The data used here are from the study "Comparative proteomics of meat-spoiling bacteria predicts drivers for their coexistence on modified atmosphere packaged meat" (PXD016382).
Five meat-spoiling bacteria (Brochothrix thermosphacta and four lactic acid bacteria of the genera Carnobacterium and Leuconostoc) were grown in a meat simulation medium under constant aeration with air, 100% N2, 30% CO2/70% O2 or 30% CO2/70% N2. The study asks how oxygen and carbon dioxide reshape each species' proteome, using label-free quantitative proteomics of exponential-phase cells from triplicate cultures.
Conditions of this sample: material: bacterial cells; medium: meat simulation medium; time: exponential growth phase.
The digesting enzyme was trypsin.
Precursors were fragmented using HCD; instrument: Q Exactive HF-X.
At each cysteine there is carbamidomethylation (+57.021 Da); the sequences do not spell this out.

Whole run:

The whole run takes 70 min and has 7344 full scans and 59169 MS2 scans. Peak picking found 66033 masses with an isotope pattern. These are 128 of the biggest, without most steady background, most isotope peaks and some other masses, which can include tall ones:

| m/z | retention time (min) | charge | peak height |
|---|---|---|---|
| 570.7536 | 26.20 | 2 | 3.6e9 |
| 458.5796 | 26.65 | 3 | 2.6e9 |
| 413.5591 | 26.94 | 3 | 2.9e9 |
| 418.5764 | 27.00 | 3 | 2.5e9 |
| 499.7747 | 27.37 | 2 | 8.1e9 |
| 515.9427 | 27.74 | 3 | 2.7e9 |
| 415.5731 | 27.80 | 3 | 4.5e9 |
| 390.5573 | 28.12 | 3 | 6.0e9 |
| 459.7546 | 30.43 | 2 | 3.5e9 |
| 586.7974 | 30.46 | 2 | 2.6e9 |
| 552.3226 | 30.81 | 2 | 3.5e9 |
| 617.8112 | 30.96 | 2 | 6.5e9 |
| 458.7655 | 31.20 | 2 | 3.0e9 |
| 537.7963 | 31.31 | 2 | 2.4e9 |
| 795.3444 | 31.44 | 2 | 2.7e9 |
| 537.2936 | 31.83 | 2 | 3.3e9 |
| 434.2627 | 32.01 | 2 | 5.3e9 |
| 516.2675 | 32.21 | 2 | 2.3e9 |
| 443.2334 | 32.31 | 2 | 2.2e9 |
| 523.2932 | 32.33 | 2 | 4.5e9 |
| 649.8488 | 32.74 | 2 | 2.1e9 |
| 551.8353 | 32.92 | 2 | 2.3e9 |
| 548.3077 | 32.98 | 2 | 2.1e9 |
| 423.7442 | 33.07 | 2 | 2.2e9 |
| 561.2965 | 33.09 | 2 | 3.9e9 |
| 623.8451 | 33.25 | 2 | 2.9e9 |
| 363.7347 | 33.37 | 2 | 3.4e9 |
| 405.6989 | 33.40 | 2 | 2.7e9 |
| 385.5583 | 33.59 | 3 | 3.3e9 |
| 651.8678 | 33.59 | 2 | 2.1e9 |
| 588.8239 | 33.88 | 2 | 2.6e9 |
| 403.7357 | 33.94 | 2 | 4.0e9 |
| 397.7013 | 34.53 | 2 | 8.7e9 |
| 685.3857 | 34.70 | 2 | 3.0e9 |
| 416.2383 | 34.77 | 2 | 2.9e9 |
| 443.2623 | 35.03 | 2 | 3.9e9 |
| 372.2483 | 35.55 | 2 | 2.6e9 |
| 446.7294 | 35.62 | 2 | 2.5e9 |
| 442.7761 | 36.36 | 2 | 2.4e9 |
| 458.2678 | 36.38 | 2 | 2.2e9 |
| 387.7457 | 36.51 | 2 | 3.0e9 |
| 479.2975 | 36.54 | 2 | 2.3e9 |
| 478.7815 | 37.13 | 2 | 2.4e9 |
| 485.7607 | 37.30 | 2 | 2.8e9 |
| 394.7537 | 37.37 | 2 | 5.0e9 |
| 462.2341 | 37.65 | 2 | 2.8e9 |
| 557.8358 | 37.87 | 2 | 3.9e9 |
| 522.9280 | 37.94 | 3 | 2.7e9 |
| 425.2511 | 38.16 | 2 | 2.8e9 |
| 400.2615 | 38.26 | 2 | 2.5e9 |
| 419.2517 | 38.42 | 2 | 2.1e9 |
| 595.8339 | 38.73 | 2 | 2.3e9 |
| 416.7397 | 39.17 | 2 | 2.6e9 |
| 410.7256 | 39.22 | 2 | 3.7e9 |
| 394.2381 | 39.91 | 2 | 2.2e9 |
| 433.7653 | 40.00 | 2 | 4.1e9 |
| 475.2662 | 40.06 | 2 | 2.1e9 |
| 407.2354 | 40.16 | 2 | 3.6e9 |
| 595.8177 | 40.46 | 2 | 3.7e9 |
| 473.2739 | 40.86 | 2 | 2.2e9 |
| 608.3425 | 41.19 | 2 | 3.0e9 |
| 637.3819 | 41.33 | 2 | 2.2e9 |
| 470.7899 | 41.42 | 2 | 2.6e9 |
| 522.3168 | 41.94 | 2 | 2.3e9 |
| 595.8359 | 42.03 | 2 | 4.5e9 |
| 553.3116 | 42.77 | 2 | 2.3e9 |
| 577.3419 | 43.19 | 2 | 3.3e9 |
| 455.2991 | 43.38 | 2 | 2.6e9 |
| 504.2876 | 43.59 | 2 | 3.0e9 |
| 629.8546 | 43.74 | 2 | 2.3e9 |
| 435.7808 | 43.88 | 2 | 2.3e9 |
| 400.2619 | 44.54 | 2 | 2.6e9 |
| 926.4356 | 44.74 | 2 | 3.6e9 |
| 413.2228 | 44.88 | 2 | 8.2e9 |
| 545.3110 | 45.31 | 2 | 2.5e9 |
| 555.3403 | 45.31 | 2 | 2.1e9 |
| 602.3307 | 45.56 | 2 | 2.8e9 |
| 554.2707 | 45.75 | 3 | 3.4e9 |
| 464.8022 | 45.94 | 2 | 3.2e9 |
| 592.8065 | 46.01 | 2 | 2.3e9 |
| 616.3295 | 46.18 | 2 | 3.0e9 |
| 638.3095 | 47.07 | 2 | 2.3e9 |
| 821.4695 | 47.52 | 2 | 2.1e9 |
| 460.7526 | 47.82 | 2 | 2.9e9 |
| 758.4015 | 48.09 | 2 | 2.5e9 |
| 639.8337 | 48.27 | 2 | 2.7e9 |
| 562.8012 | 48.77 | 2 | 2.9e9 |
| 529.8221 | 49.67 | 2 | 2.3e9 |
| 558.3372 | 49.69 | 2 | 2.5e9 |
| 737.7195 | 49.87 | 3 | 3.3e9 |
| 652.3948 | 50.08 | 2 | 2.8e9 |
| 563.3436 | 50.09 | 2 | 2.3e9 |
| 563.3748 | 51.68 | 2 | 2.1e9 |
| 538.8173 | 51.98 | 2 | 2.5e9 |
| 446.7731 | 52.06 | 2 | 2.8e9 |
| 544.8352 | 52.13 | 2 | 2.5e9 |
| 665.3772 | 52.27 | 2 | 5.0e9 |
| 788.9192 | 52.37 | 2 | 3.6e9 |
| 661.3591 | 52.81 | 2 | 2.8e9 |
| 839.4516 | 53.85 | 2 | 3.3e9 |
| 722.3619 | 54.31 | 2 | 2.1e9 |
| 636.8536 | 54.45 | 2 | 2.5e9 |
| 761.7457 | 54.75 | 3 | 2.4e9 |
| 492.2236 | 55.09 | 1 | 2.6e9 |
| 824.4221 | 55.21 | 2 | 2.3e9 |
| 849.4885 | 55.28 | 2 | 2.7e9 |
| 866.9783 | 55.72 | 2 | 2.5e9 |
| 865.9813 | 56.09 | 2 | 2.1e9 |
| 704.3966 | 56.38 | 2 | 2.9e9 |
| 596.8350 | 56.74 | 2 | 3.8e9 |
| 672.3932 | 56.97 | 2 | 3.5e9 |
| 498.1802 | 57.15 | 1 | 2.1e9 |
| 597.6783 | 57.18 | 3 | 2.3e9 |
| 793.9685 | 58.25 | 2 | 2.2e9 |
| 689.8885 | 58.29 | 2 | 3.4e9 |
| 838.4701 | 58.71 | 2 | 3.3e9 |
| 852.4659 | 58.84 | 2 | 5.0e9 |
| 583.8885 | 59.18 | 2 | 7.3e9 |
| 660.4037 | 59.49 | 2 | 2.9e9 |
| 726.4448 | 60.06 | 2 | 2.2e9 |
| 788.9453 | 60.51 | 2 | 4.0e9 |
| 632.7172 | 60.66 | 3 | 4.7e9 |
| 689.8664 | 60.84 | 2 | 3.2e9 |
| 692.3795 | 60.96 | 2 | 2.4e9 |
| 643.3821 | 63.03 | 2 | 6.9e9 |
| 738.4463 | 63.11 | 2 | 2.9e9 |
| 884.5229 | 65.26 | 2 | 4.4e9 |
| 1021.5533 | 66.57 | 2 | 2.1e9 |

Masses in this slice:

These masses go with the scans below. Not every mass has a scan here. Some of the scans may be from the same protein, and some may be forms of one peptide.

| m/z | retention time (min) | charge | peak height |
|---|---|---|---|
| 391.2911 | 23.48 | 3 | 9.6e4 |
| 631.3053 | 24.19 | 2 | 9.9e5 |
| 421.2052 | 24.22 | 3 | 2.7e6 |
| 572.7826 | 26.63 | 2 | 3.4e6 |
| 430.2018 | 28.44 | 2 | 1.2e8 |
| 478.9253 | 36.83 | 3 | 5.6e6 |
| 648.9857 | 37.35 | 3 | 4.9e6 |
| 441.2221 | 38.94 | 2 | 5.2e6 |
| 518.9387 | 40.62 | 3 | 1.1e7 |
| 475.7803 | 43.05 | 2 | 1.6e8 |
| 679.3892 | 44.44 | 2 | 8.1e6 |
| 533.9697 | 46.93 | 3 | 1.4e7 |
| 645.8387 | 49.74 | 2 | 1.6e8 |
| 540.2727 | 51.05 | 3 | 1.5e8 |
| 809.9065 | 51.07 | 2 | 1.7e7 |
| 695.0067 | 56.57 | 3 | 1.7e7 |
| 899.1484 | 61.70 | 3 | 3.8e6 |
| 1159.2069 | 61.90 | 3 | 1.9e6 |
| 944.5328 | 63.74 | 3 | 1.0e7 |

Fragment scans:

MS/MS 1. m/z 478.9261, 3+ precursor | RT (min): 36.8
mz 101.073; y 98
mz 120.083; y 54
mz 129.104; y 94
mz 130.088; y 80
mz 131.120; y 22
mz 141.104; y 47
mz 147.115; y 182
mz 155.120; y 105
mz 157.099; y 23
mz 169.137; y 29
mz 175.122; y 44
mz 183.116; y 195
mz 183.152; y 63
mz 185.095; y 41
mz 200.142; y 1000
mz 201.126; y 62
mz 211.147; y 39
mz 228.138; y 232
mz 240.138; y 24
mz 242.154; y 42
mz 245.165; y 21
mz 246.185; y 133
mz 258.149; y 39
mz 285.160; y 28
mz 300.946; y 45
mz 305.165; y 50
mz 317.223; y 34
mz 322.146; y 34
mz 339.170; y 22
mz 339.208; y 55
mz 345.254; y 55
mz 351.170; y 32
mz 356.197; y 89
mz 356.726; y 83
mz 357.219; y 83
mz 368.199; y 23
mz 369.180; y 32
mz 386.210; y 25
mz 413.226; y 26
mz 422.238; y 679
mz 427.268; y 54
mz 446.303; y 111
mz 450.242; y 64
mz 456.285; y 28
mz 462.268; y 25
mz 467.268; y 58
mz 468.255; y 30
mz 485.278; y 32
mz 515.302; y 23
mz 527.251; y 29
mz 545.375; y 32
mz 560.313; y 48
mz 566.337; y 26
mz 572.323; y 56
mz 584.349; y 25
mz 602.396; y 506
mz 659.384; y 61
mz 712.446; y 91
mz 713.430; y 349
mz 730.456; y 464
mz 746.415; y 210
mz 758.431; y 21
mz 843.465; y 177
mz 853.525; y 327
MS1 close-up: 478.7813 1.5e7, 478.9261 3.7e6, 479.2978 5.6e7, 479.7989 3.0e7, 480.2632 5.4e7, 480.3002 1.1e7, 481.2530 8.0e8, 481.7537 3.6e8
Identified fragments:
147.115 → y1
515.302 → y4
258.149 → y4 2+
572.323 → y5
130.088 → y1-NH3
169.137 → a2
120.083 → immonium F
Sequences that fit:
1) VPVSM(ox)FSVGPDRK (prob. 90%)

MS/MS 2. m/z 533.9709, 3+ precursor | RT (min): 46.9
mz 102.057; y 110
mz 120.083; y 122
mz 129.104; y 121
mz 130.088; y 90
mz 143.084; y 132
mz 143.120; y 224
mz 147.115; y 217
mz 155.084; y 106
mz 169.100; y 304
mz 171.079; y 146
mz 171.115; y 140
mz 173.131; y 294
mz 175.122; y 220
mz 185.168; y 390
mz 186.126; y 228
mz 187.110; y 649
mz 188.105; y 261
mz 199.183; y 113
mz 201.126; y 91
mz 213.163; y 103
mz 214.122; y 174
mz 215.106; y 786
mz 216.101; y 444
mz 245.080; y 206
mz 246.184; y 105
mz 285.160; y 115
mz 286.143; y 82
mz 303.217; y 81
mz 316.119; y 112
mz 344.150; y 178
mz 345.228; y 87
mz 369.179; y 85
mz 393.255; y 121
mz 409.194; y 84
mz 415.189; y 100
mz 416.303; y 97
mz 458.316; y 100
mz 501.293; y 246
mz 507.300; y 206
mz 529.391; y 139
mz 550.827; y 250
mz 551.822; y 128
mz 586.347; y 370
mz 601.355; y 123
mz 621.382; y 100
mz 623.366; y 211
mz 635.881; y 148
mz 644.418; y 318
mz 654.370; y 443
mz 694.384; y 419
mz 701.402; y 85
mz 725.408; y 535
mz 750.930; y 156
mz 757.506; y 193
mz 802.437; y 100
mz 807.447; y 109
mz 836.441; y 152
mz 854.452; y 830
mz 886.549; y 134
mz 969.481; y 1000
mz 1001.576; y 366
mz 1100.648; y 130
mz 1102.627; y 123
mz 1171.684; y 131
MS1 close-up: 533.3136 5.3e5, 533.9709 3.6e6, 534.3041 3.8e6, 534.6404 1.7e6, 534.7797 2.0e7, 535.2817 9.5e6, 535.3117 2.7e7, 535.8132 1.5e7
Identified fragments: none
Sequences that fit: no peptide assigned

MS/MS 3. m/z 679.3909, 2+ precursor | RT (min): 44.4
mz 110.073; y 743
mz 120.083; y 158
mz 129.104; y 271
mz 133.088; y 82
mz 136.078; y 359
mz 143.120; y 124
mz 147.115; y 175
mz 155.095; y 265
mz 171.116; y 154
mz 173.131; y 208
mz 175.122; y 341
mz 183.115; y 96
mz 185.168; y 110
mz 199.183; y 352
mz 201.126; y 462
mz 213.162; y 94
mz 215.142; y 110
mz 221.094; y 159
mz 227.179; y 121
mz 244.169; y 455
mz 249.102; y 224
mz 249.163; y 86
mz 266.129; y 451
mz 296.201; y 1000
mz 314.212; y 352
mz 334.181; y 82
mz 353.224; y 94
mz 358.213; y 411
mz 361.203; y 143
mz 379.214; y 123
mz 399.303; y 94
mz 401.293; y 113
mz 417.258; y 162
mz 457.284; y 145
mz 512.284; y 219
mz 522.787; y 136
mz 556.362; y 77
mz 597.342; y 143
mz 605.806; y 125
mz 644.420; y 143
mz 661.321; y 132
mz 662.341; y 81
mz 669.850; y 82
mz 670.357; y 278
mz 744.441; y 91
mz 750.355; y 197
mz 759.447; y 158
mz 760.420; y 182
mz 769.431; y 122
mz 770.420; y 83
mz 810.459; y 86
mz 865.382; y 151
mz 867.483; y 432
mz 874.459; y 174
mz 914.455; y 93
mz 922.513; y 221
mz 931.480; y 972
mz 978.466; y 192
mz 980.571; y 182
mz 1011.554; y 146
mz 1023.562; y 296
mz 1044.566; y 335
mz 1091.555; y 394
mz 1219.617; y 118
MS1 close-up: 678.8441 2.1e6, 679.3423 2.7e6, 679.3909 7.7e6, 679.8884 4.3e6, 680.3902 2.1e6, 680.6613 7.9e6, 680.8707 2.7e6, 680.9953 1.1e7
Identified fragments:
147.115 → y1
244.169 → y2
358.213 → y3
457.284 → y4
760.420 → y7
874.459 → y8
931.480 → y9
1044.566 → y10
522.787 → y10 2+
201.126 → b2
314.212 → b3
129.104 → y1-H2O
810.459 → y8-CH4SO
867.483 → y9-CH4SO
914.455 → y9-NH3
980.571 → y10-CH4SO
183.115 → b2-H2O
296.201 → b3-H2O
173.131 → a2
Sequences that fit:
1) LSIIGNGM(ox)VVNPK (prob. 99%)

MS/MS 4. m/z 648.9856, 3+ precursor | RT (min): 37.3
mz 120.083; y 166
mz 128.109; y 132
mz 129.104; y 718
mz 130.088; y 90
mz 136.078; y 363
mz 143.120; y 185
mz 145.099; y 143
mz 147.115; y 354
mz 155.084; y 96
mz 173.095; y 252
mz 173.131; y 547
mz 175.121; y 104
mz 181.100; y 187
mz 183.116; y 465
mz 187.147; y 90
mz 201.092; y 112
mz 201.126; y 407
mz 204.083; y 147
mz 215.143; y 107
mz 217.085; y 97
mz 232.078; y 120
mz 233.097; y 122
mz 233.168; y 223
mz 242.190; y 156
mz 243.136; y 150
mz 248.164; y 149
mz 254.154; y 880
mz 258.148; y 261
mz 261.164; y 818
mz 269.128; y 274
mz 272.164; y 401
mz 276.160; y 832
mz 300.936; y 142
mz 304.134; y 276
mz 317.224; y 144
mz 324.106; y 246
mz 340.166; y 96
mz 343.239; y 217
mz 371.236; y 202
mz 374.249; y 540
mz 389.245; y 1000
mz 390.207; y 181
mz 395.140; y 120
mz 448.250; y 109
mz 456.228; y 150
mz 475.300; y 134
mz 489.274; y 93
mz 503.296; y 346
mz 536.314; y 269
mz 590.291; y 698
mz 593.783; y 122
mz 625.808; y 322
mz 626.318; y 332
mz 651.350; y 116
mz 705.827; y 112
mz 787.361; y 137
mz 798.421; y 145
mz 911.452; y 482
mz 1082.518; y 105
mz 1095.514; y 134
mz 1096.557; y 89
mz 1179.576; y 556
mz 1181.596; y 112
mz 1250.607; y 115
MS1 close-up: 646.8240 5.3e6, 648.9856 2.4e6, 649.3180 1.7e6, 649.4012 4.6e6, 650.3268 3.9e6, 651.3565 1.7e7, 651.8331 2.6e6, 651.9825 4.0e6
Identified fragments: none
Sequences that fit: unknown

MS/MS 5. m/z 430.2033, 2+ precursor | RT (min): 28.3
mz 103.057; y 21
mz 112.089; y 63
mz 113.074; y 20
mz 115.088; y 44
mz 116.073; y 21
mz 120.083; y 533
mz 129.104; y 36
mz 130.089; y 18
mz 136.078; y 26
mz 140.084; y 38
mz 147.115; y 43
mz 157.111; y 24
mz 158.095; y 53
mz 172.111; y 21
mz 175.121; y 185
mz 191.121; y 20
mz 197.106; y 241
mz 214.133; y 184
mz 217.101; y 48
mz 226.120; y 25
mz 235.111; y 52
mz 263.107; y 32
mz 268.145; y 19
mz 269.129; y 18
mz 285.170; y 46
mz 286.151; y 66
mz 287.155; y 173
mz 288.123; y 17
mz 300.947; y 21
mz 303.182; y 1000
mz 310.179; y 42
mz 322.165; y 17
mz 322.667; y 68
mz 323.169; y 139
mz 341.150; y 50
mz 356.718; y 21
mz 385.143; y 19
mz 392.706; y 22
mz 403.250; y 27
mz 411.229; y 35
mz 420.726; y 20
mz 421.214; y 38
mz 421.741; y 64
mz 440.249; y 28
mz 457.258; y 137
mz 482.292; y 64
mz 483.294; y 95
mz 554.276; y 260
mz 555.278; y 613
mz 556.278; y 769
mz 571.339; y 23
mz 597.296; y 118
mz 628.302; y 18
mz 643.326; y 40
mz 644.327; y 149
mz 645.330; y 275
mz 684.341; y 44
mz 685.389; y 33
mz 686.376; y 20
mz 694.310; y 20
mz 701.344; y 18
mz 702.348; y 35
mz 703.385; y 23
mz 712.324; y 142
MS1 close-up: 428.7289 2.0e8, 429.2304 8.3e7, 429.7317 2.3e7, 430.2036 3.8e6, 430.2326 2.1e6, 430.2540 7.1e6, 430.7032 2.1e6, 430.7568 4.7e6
Identified fragments:
147.115 → y1
310.179 → y2
411.229 → y3
597.296 → y5
712.324 → y6
263.107 → b2
129.104 → y1-H2O
130.089 → y1-NH3
694.310 → y6-H2O
235.111 → a2
120.083 → immonium F
136.078 → immonium Y
Sequences that fit:
1) FDGETYK (prob. 99%)
Further peaks fit a co-eluting peptide: FRVPANR (2+), giving y1 175.121, b3 403.250, y4 457.258, b5 571.339, b6 685.389

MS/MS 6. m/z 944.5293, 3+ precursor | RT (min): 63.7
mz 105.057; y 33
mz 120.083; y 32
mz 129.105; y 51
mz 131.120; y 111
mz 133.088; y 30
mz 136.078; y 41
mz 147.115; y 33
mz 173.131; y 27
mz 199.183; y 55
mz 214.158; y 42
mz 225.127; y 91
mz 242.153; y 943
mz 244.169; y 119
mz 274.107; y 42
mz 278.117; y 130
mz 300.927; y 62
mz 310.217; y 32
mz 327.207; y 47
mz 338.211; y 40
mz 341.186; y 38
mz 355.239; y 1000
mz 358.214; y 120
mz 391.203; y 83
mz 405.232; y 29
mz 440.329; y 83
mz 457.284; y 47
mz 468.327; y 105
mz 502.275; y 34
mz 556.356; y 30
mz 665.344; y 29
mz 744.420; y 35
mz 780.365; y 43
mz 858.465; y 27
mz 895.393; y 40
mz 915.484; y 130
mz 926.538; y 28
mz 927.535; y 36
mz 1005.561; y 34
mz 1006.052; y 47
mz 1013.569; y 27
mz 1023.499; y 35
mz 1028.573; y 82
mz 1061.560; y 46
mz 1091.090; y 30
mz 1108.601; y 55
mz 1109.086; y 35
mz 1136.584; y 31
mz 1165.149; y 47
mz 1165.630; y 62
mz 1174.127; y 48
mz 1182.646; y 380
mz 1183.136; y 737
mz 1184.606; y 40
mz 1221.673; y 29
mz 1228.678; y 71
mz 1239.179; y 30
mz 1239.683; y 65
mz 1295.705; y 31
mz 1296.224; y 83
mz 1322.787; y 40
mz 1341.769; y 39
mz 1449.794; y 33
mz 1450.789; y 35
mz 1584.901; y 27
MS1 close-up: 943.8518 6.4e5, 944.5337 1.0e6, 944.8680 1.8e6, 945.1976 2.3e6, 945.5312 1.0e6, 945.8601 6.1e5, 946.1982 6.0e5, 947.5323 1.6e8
Relative to scan 3, this peptide measures about 1473.80 Da heavier. Shared peaks include scan 3's y1, y2, y3 and y4.
Identified fragments:
147.115 → y1
244.169 → y2
358.214 → y3
457.284 → y4
556.356 → y5
744.420 → y7
858.465 → y8
915.484 → y9
1028.573 → y10
1228.678 → y12
1341.769 → y13
1584.901 → y15
1182.646 → y22 2+
1239.179 → y23 2+
242.153 → b2
355.239 → b3
468.327 → b4
129.105 → y1-H2O
341.186 → y3-NH3
1174.127 → y22-NH3 2+
225.127 → b2-NH3
338.211 → b3-NH3
214.158 → a2
440.329 → a4
502.275 → internal PSGIF
665.344 → internal PSGIFY
120.083 → immonium F
136.078 → immonium Y
1239.683 → y23 2+ iso1
Sequences that fit:
1) LQLIPSGIFYDDKLSIIGNGMVVNPK (prob. 99%)

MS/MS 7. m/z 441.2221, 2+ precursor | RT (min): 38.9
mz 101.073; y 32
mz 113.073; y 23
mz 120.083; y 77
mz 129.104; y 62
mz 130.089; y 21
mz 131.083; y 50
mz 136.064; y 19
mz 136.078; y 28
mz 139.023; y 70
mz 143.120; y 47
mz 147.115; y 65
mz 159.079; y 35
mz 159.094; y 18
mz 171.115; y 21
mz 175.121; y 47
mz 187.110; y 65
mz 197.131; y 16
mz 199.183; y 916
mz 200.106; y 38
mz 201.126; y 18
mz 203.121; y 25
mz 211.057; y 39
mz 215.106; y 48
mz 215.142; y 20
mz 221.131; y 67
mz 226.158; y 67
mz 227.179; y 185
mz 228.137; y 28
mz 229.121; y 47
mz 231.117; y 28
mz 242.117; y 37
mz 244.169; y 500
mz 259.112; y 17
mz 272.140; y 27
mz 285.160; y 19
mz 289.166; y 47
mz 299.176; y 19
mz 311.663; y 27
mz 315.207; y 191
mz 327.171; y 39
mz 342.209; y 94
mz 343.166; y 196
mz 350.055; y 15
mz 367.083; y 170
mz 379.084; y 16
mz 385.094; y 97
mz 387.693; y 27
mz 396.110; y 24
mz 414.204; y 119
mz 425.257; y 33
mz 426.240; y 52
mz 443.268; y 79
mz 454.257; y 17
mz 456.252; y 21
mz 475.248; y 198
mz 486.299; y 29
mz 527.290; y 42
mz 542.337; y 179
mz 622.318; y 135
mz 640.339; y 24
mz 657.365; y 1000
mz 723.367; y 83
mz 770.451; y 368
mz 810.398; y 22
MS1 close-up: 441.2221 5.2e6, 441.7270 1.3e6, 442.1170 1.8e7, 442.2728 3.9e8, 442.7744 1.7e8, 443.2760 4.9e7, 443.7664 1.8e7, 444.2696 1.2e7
Identified fragments:
175.121 → y1
289.166 → y2
475.248 → y3
622.318 → y4
311.663 → y4 2+
723.367 → y5
810.398 → y6
159.079 → b2
272.140 → y2-NH3
242.117 → b3-H2O
131.083 → a2
120.083 → immonium F
159.094 → immonium W
Sequences that fit:
1) ASTFWNR (prob. 90%)

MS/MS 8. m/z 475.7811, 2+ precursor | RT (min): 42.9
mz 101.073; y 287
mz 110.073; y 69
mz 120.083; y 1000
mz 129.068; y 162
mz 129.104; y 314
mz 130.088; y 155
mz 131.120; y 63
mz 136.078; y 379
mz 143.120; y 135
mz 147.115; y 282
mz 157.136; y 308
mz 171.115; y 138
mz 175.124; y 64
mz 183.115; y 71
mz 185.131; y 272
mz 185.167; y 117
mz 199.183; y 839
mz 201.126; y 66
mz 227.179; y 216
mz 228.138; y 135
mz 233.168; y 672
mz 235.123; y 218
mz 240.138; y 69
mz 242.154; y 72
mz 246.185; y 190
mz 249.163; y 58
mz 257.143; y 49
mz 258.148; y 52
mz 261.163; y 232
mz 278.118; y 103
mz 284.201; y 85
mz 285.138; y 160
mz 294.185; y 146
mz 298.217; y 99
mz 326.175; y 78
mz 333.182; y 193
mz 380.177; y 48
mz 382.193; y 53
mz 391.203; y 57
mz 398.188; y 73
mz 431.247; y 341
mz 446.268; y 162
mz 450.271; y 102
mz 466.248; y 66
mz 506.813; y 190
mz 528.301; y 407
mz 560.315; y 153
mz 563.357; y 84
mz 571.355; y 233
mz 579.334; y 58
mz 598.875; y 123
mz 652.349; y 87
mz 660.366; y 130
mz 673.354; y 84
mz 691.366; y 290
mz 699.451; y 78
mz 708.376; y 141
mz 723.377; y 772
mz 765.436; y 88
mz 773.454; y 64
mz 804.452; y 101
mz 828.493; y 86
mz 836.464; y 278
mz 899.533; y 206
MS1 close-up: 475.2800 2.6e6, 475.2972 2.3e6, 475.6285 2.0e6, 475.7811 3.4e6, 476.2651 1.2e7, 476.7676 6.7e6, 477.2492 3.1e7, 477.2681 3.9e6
Identified fragments:
147.115 → y1
333.182 → y3
446.268 → y4
560.315 → y5
723.377 → y6
836.464 → y7
227.179 → b2
129.104 → y1-H2O
130.088 → y1-NH3
258.148 → y2-H2O
199.183 → a2
391.203 → internal LYN
136.078 → immonium Y
Sequences that fit:
1) LLYNLGEK isolated at M+1 (prob. 99%)

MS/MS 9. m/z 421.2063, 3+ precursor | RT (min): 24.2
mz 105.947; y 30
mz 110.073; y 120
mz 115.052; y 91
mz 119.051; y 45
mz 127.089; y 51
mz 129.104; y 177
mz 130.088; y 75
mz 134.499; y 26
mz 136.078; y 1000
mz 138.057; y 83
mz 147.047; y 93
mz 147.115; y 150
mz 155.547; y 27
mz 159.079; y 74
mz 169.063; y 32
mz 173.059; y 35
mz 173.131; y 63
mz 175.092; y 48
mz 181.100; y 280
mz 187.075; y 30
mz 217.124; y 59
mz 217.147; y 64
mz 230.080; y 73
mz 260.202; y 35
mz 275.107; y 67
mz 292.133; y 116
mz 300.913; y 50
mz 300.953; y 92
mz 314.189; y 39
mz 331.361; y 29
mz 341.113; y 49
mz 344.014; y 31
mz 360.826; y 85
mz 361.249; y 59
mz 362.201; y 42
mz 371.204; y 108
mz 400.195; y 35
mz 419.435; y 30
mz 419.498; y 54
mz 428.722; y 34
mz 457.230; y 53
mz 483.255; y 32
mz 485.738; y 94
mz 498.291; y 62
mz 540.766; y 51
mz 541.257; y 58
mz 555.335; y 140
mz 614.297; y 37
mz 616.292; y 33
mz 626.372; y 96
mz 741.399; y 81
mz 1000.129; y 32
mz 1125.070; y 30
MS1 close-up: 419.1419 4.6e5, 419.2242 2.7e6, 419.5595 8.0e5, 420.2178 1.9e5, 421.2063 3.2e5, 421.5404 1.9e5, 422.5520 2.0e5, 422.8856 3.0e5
Identified fragments:
147.115 → y1
260.202 → y2
361.249 → y3
555.335 → y5
626.372 → y6
741.399 → y7
371.204 → y7 2+
428.722 → y8 2+
457.230 → y9 2+
485.738 → y10 2+
292.133 → b2
129.104 → y1-H2O
130.088 → y1-NH3
362.201 → y7-H2O 2+
540.766 → y11-H2O 2+
541.257 → y11-NH3 2+
275.107 → b2-NH3
115.052 → internal GG
159.079 → internal N(deam)A-CO
173.059 → internal GD
187.075 → internal N(deam)A
230.080 → internal GGD
110.073 → immonium H
136.078 → immonium Y
Sequences that fit:
1) YQGGDN(deam)AGHTIK (prob. 99%)

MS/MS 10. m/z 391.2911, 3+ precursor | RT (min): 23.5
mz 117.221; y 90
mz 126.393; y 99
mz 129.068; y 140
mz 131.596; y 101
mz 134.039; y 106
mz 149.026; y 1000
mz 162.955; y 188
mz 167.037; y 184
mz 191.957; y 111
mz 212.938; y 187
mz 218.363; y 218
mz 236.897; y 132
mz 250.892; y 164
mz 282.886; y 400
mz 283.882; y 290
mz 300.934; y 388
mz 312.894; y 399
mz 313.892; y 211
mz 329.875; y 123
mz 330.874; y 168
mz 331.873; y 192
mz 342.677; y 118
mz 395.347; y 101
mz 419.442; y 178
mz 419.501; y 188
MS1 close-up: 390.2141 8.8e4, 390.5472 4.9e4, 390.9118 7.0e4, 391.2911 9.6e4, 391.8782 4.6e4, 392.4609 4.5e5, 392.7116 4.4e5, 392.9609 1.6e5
Identified fragments: none
Sequences that fit: unidentified

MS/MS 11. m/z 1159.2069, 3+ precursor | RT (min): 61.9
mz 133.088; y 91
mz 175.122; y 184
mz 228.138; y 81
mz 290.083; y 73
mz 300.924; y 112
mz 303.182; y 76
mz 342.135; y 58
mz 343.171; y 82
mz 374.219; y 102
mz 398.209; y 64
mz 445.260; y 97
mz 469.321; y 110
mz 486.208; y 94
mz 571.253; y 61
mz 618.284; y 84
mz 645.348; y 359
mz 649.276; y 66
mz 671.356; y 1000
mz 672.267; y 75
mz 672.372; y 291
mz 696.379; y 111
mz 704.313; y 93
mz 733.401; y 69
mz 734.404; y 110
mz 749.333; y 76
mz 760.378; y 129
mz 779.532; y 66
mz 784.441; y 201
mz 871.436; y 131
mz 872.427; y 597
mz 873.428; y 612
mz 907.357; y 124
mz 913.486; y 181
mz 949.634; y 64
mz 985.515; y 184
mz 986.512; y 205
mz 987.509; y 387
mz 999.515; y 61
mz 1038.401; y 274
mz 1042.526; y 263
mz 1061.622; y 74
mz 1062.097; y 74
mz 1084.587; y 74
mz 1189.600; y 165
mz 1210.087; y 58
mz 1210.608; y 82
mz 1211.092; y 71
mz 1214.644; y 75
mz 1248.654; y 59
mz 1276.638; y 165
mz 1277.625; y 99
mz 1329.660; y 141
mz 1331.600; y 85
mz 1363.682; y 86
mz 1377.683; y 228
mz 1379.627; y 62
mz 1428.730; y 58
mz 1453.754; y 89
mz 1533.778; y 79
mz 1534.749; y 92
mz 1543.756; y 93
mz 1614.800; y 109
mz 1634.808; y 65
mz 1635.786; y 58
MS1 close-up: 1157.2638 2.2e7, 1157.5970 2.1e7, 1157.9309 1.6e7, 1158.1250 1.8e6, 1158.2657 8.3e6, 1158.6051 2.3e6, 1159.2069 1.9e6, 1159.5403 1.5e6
Identified fragments:
175.122 → y1
303.182 → y2
374.219 → y3
445.260 → y4
671.356 → y6
784.441 → y7
913.486 → y8
1042.526 → y9
1189.600 → y10
1276.638 → y11
1377.683 → y12
1533.778 → y14
1634.808 → y15
290.083 → b2
486.208 → b4
649.276 → b5
907.357 → b7
1038.401 → b8
618.284 → internal PVYEE
749.333 → internal PVYEEM
Sequences that fit:
1) CEPVYEEMP(ox)GWSEDITGVTSFEELPEAAQR isolated at M+3 (prob. 40%)
2) CEPVYEEMPGW(ox)SEDITGVTSFEELPEAAQR isolated at M+3 (prob. 30%)
3) CEPVYEEM(ox)PGWSEDITGVTSFEELPEAAQR isolated at M+3 (prob. 15%)
Same sequence; the site is what is uncertain.

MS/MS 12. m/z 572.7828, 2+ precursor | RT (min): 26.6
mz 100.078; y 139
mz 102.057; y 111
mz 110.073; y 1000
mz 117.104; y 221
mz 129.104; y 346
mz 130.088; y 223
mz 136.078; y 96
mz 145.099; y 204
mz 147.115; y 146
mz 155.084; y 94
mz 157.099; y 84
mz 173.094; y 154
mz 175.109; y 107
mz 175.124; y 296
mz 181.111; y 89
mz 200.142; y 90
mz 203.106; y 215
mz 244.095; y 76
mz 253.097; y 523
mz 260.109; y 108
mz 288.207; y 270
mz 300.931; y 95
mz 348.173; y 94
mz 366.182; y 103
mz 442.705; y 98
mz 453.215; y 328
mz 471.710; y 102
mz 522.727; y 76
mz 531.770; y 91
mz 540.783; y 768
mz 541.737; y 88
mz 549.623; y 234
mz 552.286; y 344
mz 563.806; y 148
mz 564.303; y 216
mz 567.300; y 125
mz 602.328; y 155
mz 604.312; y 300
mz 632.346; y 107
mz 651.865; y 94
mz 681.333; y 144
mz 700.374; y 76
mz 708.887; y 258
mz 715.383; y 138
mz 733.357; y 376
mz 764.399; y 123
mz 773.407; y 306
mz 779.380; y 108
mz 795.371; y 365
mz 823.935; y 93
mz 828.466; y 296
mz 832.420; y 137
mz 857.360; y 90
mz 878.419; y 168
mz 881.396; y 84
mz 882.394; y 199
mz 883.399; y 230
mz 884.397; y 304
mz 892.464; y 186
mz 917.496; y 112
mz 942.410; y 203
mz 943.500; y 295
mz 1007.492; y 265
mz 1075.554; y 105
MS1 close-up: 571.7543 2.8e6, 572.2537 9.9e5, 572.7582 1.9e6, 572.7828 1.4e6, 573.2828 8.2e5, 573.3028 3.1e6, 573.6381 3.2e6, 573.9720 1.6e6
Identified fragments:
175.124 → y1
288.207 → y2
632.346 → y5
779.380 → y6
892.464 → y7
1007.492 → y8
253.097 → b2
366.182 → b3
857.360 → b7
715.383 → y6-CH4SO
828.466 → y7-CH4SO
943.500 → y8-CH4SO
348.173 → b3-H2O
540.783 → p-CH4SO 2+
102.057 → immonium E
110.073 → immonium H
Sequences that fit:
1) HDLM(ox)SQEIR (prob. 99%)

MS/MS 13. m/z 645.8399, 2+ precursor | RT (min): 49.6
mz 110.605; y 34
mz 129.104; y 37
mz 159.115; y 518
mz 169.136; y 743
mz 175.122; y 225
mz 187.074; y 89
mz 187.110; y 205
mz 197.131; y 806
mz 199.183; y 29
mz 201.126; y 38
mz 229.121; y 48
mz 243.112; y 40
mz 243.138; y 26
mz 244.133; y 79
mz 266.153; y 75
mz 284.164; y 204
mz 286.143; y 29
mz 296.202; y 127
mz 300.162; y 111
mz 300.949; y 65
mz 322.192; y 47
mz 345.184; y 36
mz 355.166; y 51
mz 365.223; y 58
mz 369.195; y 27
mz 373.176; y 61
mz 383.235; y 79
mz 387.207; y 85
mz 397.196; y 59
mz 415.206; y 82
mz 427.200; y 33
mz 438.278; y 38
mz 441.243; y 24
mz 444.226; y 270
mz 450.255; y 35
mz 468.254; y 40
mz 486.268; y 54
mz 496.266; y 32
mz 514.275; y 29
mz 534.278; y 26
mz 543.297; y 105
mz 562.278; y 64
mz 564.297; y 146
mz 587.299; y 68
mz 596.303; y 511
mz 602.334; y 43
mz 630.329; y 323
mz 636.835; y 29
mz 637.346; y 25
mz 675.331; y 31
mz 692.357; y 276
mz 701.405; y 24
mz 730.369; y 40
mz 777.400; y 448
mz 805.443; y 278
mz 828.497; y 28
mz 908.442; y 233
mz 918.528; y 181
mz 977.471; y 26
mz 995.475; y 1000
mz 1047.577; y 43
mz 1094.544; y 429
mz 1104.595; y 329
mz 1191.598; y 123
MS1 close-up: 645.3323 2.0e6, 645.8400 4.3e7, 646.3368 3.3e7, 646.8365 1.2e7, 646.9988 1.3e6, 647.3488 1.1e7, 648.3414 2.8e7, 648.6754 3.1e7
Identified fragments:
175.122 → y1
387.207 → y3
444.226 → y4
543.297 → y5
630.329 → y6
777.400 → y7
908.442 → y8
995.475 → y9
1094.544 → y10
1191.598 → y11
596.303 → y11 2+
197.131 → b2
296.202 → b3
383.235 → b4
514.275 → b5
369.195 → y3-H2O
427.200 → y4-NH3
977.471 → y9-H2O
587.299 → y11-H2O 2+
365.223 → b4-H2O
496.266 → b5-H2O
730.369 → b7-H2O
169.136 → a2
636.835 → p-H2O 2+
159.115 → internal VS-CO
187.110 → internal VS
244.133 → internal SVG
266.153 → internal PVS-H2O
284.164 → internal PVS
415.206 → internal PVSM
562.278 → internal PVSMF
Sequences that fit:
1) VPVSMFSVGPDR (prob. 99%)

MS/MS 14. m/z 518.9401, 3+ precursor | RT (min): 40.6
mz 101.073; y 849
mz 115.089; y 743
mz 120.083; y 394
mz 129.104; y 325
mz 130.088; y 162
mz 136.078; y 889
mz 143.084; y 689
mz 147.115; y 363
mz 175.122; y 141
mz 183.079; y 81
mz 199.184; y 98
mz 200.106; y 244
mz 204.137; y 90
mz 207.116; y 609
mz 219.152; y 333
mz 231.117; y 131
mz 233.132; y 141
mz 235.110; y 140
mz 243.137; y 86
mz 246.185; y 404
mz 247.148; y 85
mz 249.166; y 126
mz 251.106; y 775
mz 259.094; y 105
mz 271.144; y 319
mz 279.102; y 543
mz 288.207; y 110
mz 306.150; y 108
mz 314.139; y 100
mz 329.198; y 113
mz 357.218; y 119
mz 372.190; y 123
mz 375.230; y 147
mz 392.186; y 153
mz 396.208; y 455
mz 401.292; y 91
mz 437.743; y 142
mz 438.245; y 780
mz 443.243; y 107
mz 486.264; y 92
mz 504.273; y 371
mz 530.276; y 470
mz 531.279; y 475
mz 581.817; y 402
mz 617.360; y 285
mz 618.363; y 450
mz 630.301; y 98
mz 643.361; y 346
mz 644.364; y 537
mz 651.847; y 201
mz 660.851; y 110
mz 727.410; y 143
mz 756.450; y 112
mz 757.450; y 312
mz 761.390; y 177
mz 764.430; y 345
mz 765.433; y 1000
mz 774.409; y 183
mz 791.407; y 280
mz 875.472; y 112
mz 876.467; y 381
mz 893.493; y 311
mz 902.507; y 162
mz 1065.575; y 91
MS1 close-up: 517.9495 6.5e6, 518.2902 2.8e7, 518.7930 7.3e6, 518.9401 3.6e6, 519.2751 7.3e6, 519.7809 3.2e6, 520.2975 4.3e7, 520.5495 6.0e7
Identified fragments:
175.122 → y1
288.207 → y2
401.292 → y3
774.409 → y6
902.507 → y7
1065.575 → y8
581.817 → y9 2+
660.851 → y11 2+
235.110 → b2
443.243 → y7-NH3 2+
651.847 → y11-H2O 2+
207.116 → a2
136.078 → immonium Y
Sequences that fit:
1) AYGTPYKEEDILR (prob. 99%)
Further peaks fit a co-eluting peptide: AAQFIEEVK (2+), giving b2 143.084, y1 147.115, y2 246.185, b3 271.144, y3 375.230, y4 504.273, y5 617.360, y6 764.430

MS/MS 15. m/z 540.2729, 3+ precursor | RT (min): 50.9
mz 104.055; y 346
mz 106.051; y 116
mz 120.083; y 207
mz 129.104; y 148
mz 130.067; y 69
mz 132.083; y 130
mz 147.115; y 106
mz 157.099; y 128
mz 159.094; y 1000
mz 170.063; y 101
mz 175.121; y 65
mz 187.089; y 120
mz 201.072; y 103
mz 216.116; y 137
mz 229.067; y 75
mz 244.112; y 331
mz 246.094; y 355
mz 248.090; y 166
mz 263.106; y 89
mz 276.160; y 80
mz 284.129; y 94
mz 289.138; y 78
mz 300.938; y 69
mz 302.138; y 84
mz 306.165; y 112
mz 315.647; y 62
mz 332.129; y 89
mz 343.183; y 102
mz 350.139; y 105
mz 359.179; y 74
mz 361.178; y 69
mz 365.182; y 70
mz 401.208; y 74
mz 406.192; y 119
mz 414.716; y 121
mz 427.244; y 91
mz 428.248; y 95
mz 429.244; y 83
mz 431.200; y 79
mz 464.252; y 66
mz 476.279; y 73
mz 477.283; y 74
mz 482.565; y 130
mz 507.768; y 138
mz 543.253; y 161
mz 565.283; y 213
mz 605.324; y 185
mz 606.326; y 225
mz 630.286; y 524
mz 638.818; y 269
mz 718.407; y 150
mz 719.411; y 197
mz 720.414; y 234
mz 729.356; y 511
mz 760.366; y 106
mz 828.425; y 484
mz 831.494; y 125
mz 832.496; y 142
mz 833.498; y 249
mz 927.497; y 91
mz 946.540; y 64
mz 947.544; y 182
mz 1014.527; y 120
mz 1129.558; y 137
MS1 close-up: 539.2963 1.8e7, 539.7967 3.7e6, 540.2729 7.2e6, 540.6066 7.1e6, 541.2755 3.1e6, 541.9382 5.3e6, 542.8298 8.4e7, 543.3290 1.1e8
Identified fragments:
175.121 → y1
406.192 → y3
543.253 → y4
630.286 → y5
315.647 → y5 2+
729.356 → y6
365.182 → y6 2+
828.425 → y7
414.716 → y7 2+
927.497 → y8
464.252 → y8 2+
1014.527 → y9
507.768 → y9 2+
1129.558 → y10
565.283 → y10 2+
638.818 → y11 2+
760.366 → y13 2+
157.099 → b2
343.183 → b3
129.104 → a2
216.116 → internal GW-CO
244.112 → internal GW
263.106 → internal FD
284.129 → internal DSV-H2O
302.138 → internal DSV
332.129 → internal FDS-H2O
350.139 → internal FDS
401.208 → internal DSVV
120.083 → immonium F
159.094 → immonium W
Sequences that fit:
1) VGWFDSVVVSHACR (prob. 99%)
Further peaks fit a co-eluting peptide: MNLIESIEK (2+), giving y1 147.115, b2 246.094, y2 276.160, b3 359.179, y4 476.279, y5 605.324, y6 718.407, y7 831.494

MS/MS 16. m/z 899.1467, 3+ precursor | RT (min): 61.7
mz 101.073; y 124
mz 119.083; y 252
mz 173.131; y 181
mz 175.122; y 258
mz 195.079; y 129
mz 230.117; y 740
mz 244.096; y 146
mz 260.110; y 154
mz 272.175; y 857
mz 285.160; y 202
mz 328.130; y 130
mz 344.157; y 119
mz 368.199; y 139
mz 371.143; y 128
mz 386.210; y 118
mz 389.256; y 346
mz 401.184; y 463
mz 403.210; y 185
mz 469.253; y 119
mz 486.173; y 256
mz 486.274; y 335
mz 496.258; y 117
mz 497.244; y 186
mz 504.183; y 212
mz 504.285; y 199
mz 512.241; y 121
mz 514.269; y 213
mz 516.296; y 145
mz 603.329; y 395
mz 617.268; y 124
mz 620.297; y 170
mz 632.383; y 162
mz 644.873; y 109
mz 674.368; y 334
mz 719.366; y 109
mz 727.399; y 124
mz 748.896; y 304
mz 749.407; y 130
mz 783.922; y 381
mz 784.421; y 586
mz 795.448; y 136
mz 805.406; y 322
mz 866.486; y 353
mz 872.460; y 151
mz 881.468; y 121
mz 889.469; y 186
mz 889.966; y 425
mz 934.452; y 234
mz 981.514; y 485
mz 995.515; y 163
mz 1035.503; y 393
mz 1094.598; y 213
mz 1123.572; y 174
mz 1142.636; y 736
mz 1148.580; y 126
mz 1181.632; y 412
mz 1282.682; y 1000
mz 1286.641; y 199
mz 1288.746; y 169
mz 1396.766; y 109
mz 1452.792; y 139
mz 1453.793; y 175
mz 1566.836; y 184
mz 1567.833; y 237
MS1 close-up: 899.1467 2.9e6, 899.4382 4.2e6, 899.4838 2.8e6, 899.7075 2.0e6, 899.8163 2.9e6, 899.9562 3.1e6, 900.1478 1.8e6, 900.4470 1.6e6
Identified fragments:
175.122 → y1
403.210 → y3
516.296 → y4
603.329 → y5
674.368 → y6
805.406 → y7
934.452 → y8
1035.503 → y9
1148.580 → y10
386.210 → b5
1288.746 → b13
644.873 → b13 2+
368.199 → b5-H2O
173.131 → a2
101.073 → immonium Q
Sequences that fit:
1) SLGGAIIHPTIEVMQLTEMASINNR (prob. 90%)

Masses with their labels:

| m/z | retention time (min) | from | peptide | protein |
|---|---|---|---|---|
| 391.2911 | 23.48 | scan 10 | no label | - |
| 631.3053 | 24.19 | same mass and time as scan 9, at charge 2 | YQGGDN(deam)AGHTIK | purA |
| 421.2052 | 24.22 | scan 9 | YQGGDN(deam)AGHTIK | purA |
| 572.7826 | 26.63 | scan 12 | HDLM(ox)SQEIR | ppnKA |
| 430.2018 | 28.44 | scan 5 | FDGETYK | purA |
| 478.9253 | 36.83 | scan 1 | VPVSM(ox)FSVGPDRK | purA |
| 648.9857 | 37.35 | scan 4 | no label | - |
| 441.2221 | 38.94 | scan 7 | ASTFWNR | ppnKA |
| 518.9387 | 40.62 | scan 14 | AYGTPYKEEDILR | hemH |
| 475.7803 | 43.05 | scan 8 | LLYNLGEK isolated at M+1 | purA |
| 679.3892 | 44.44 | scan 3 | LSIIGNGM(ox)VVNPK | purA |
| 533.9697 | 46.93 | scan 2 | no label | - |
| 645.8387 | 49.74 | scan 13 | VPVSMFSVGPDR | purA |
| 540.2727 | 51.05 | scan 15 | VGWFDSVVVSHACR | purA |
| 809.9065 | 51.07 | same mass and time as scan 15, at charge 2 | VGWFDSVVVSHACR | purA |
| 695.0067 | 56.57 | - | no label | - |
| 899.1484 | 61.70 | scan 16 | SLGGAIIHPTIEVMQLTEMASINNR | ppnKA |
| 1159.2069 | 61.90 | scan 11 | CEPVYEEMP(ox)GWSEDITGVTSFEELPEAAQR isolated at M+3 (site uncertain) | purA |
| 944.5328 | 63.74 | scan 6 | LQLIPSGIFYDDKLSIIGNGMVVNPK | purA |

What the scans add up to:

- Scans 1, 3, 5, 6, 8, 9, 11, 13 and 15: 9 peptides of Adenylosuccinate synthetase (purA, A0A1D2LGJ9). These scans cover residues 33-77, 160-167, 306-319, 366-395 and 406-418 of its 429 residues.
- Scans 7, 12 and 16: 3 peptides of NAD kinase (ppnKA, A0A1D2LYB7). These scans cover residues 9-17, 165-189 and 249-255 of its 262 residues.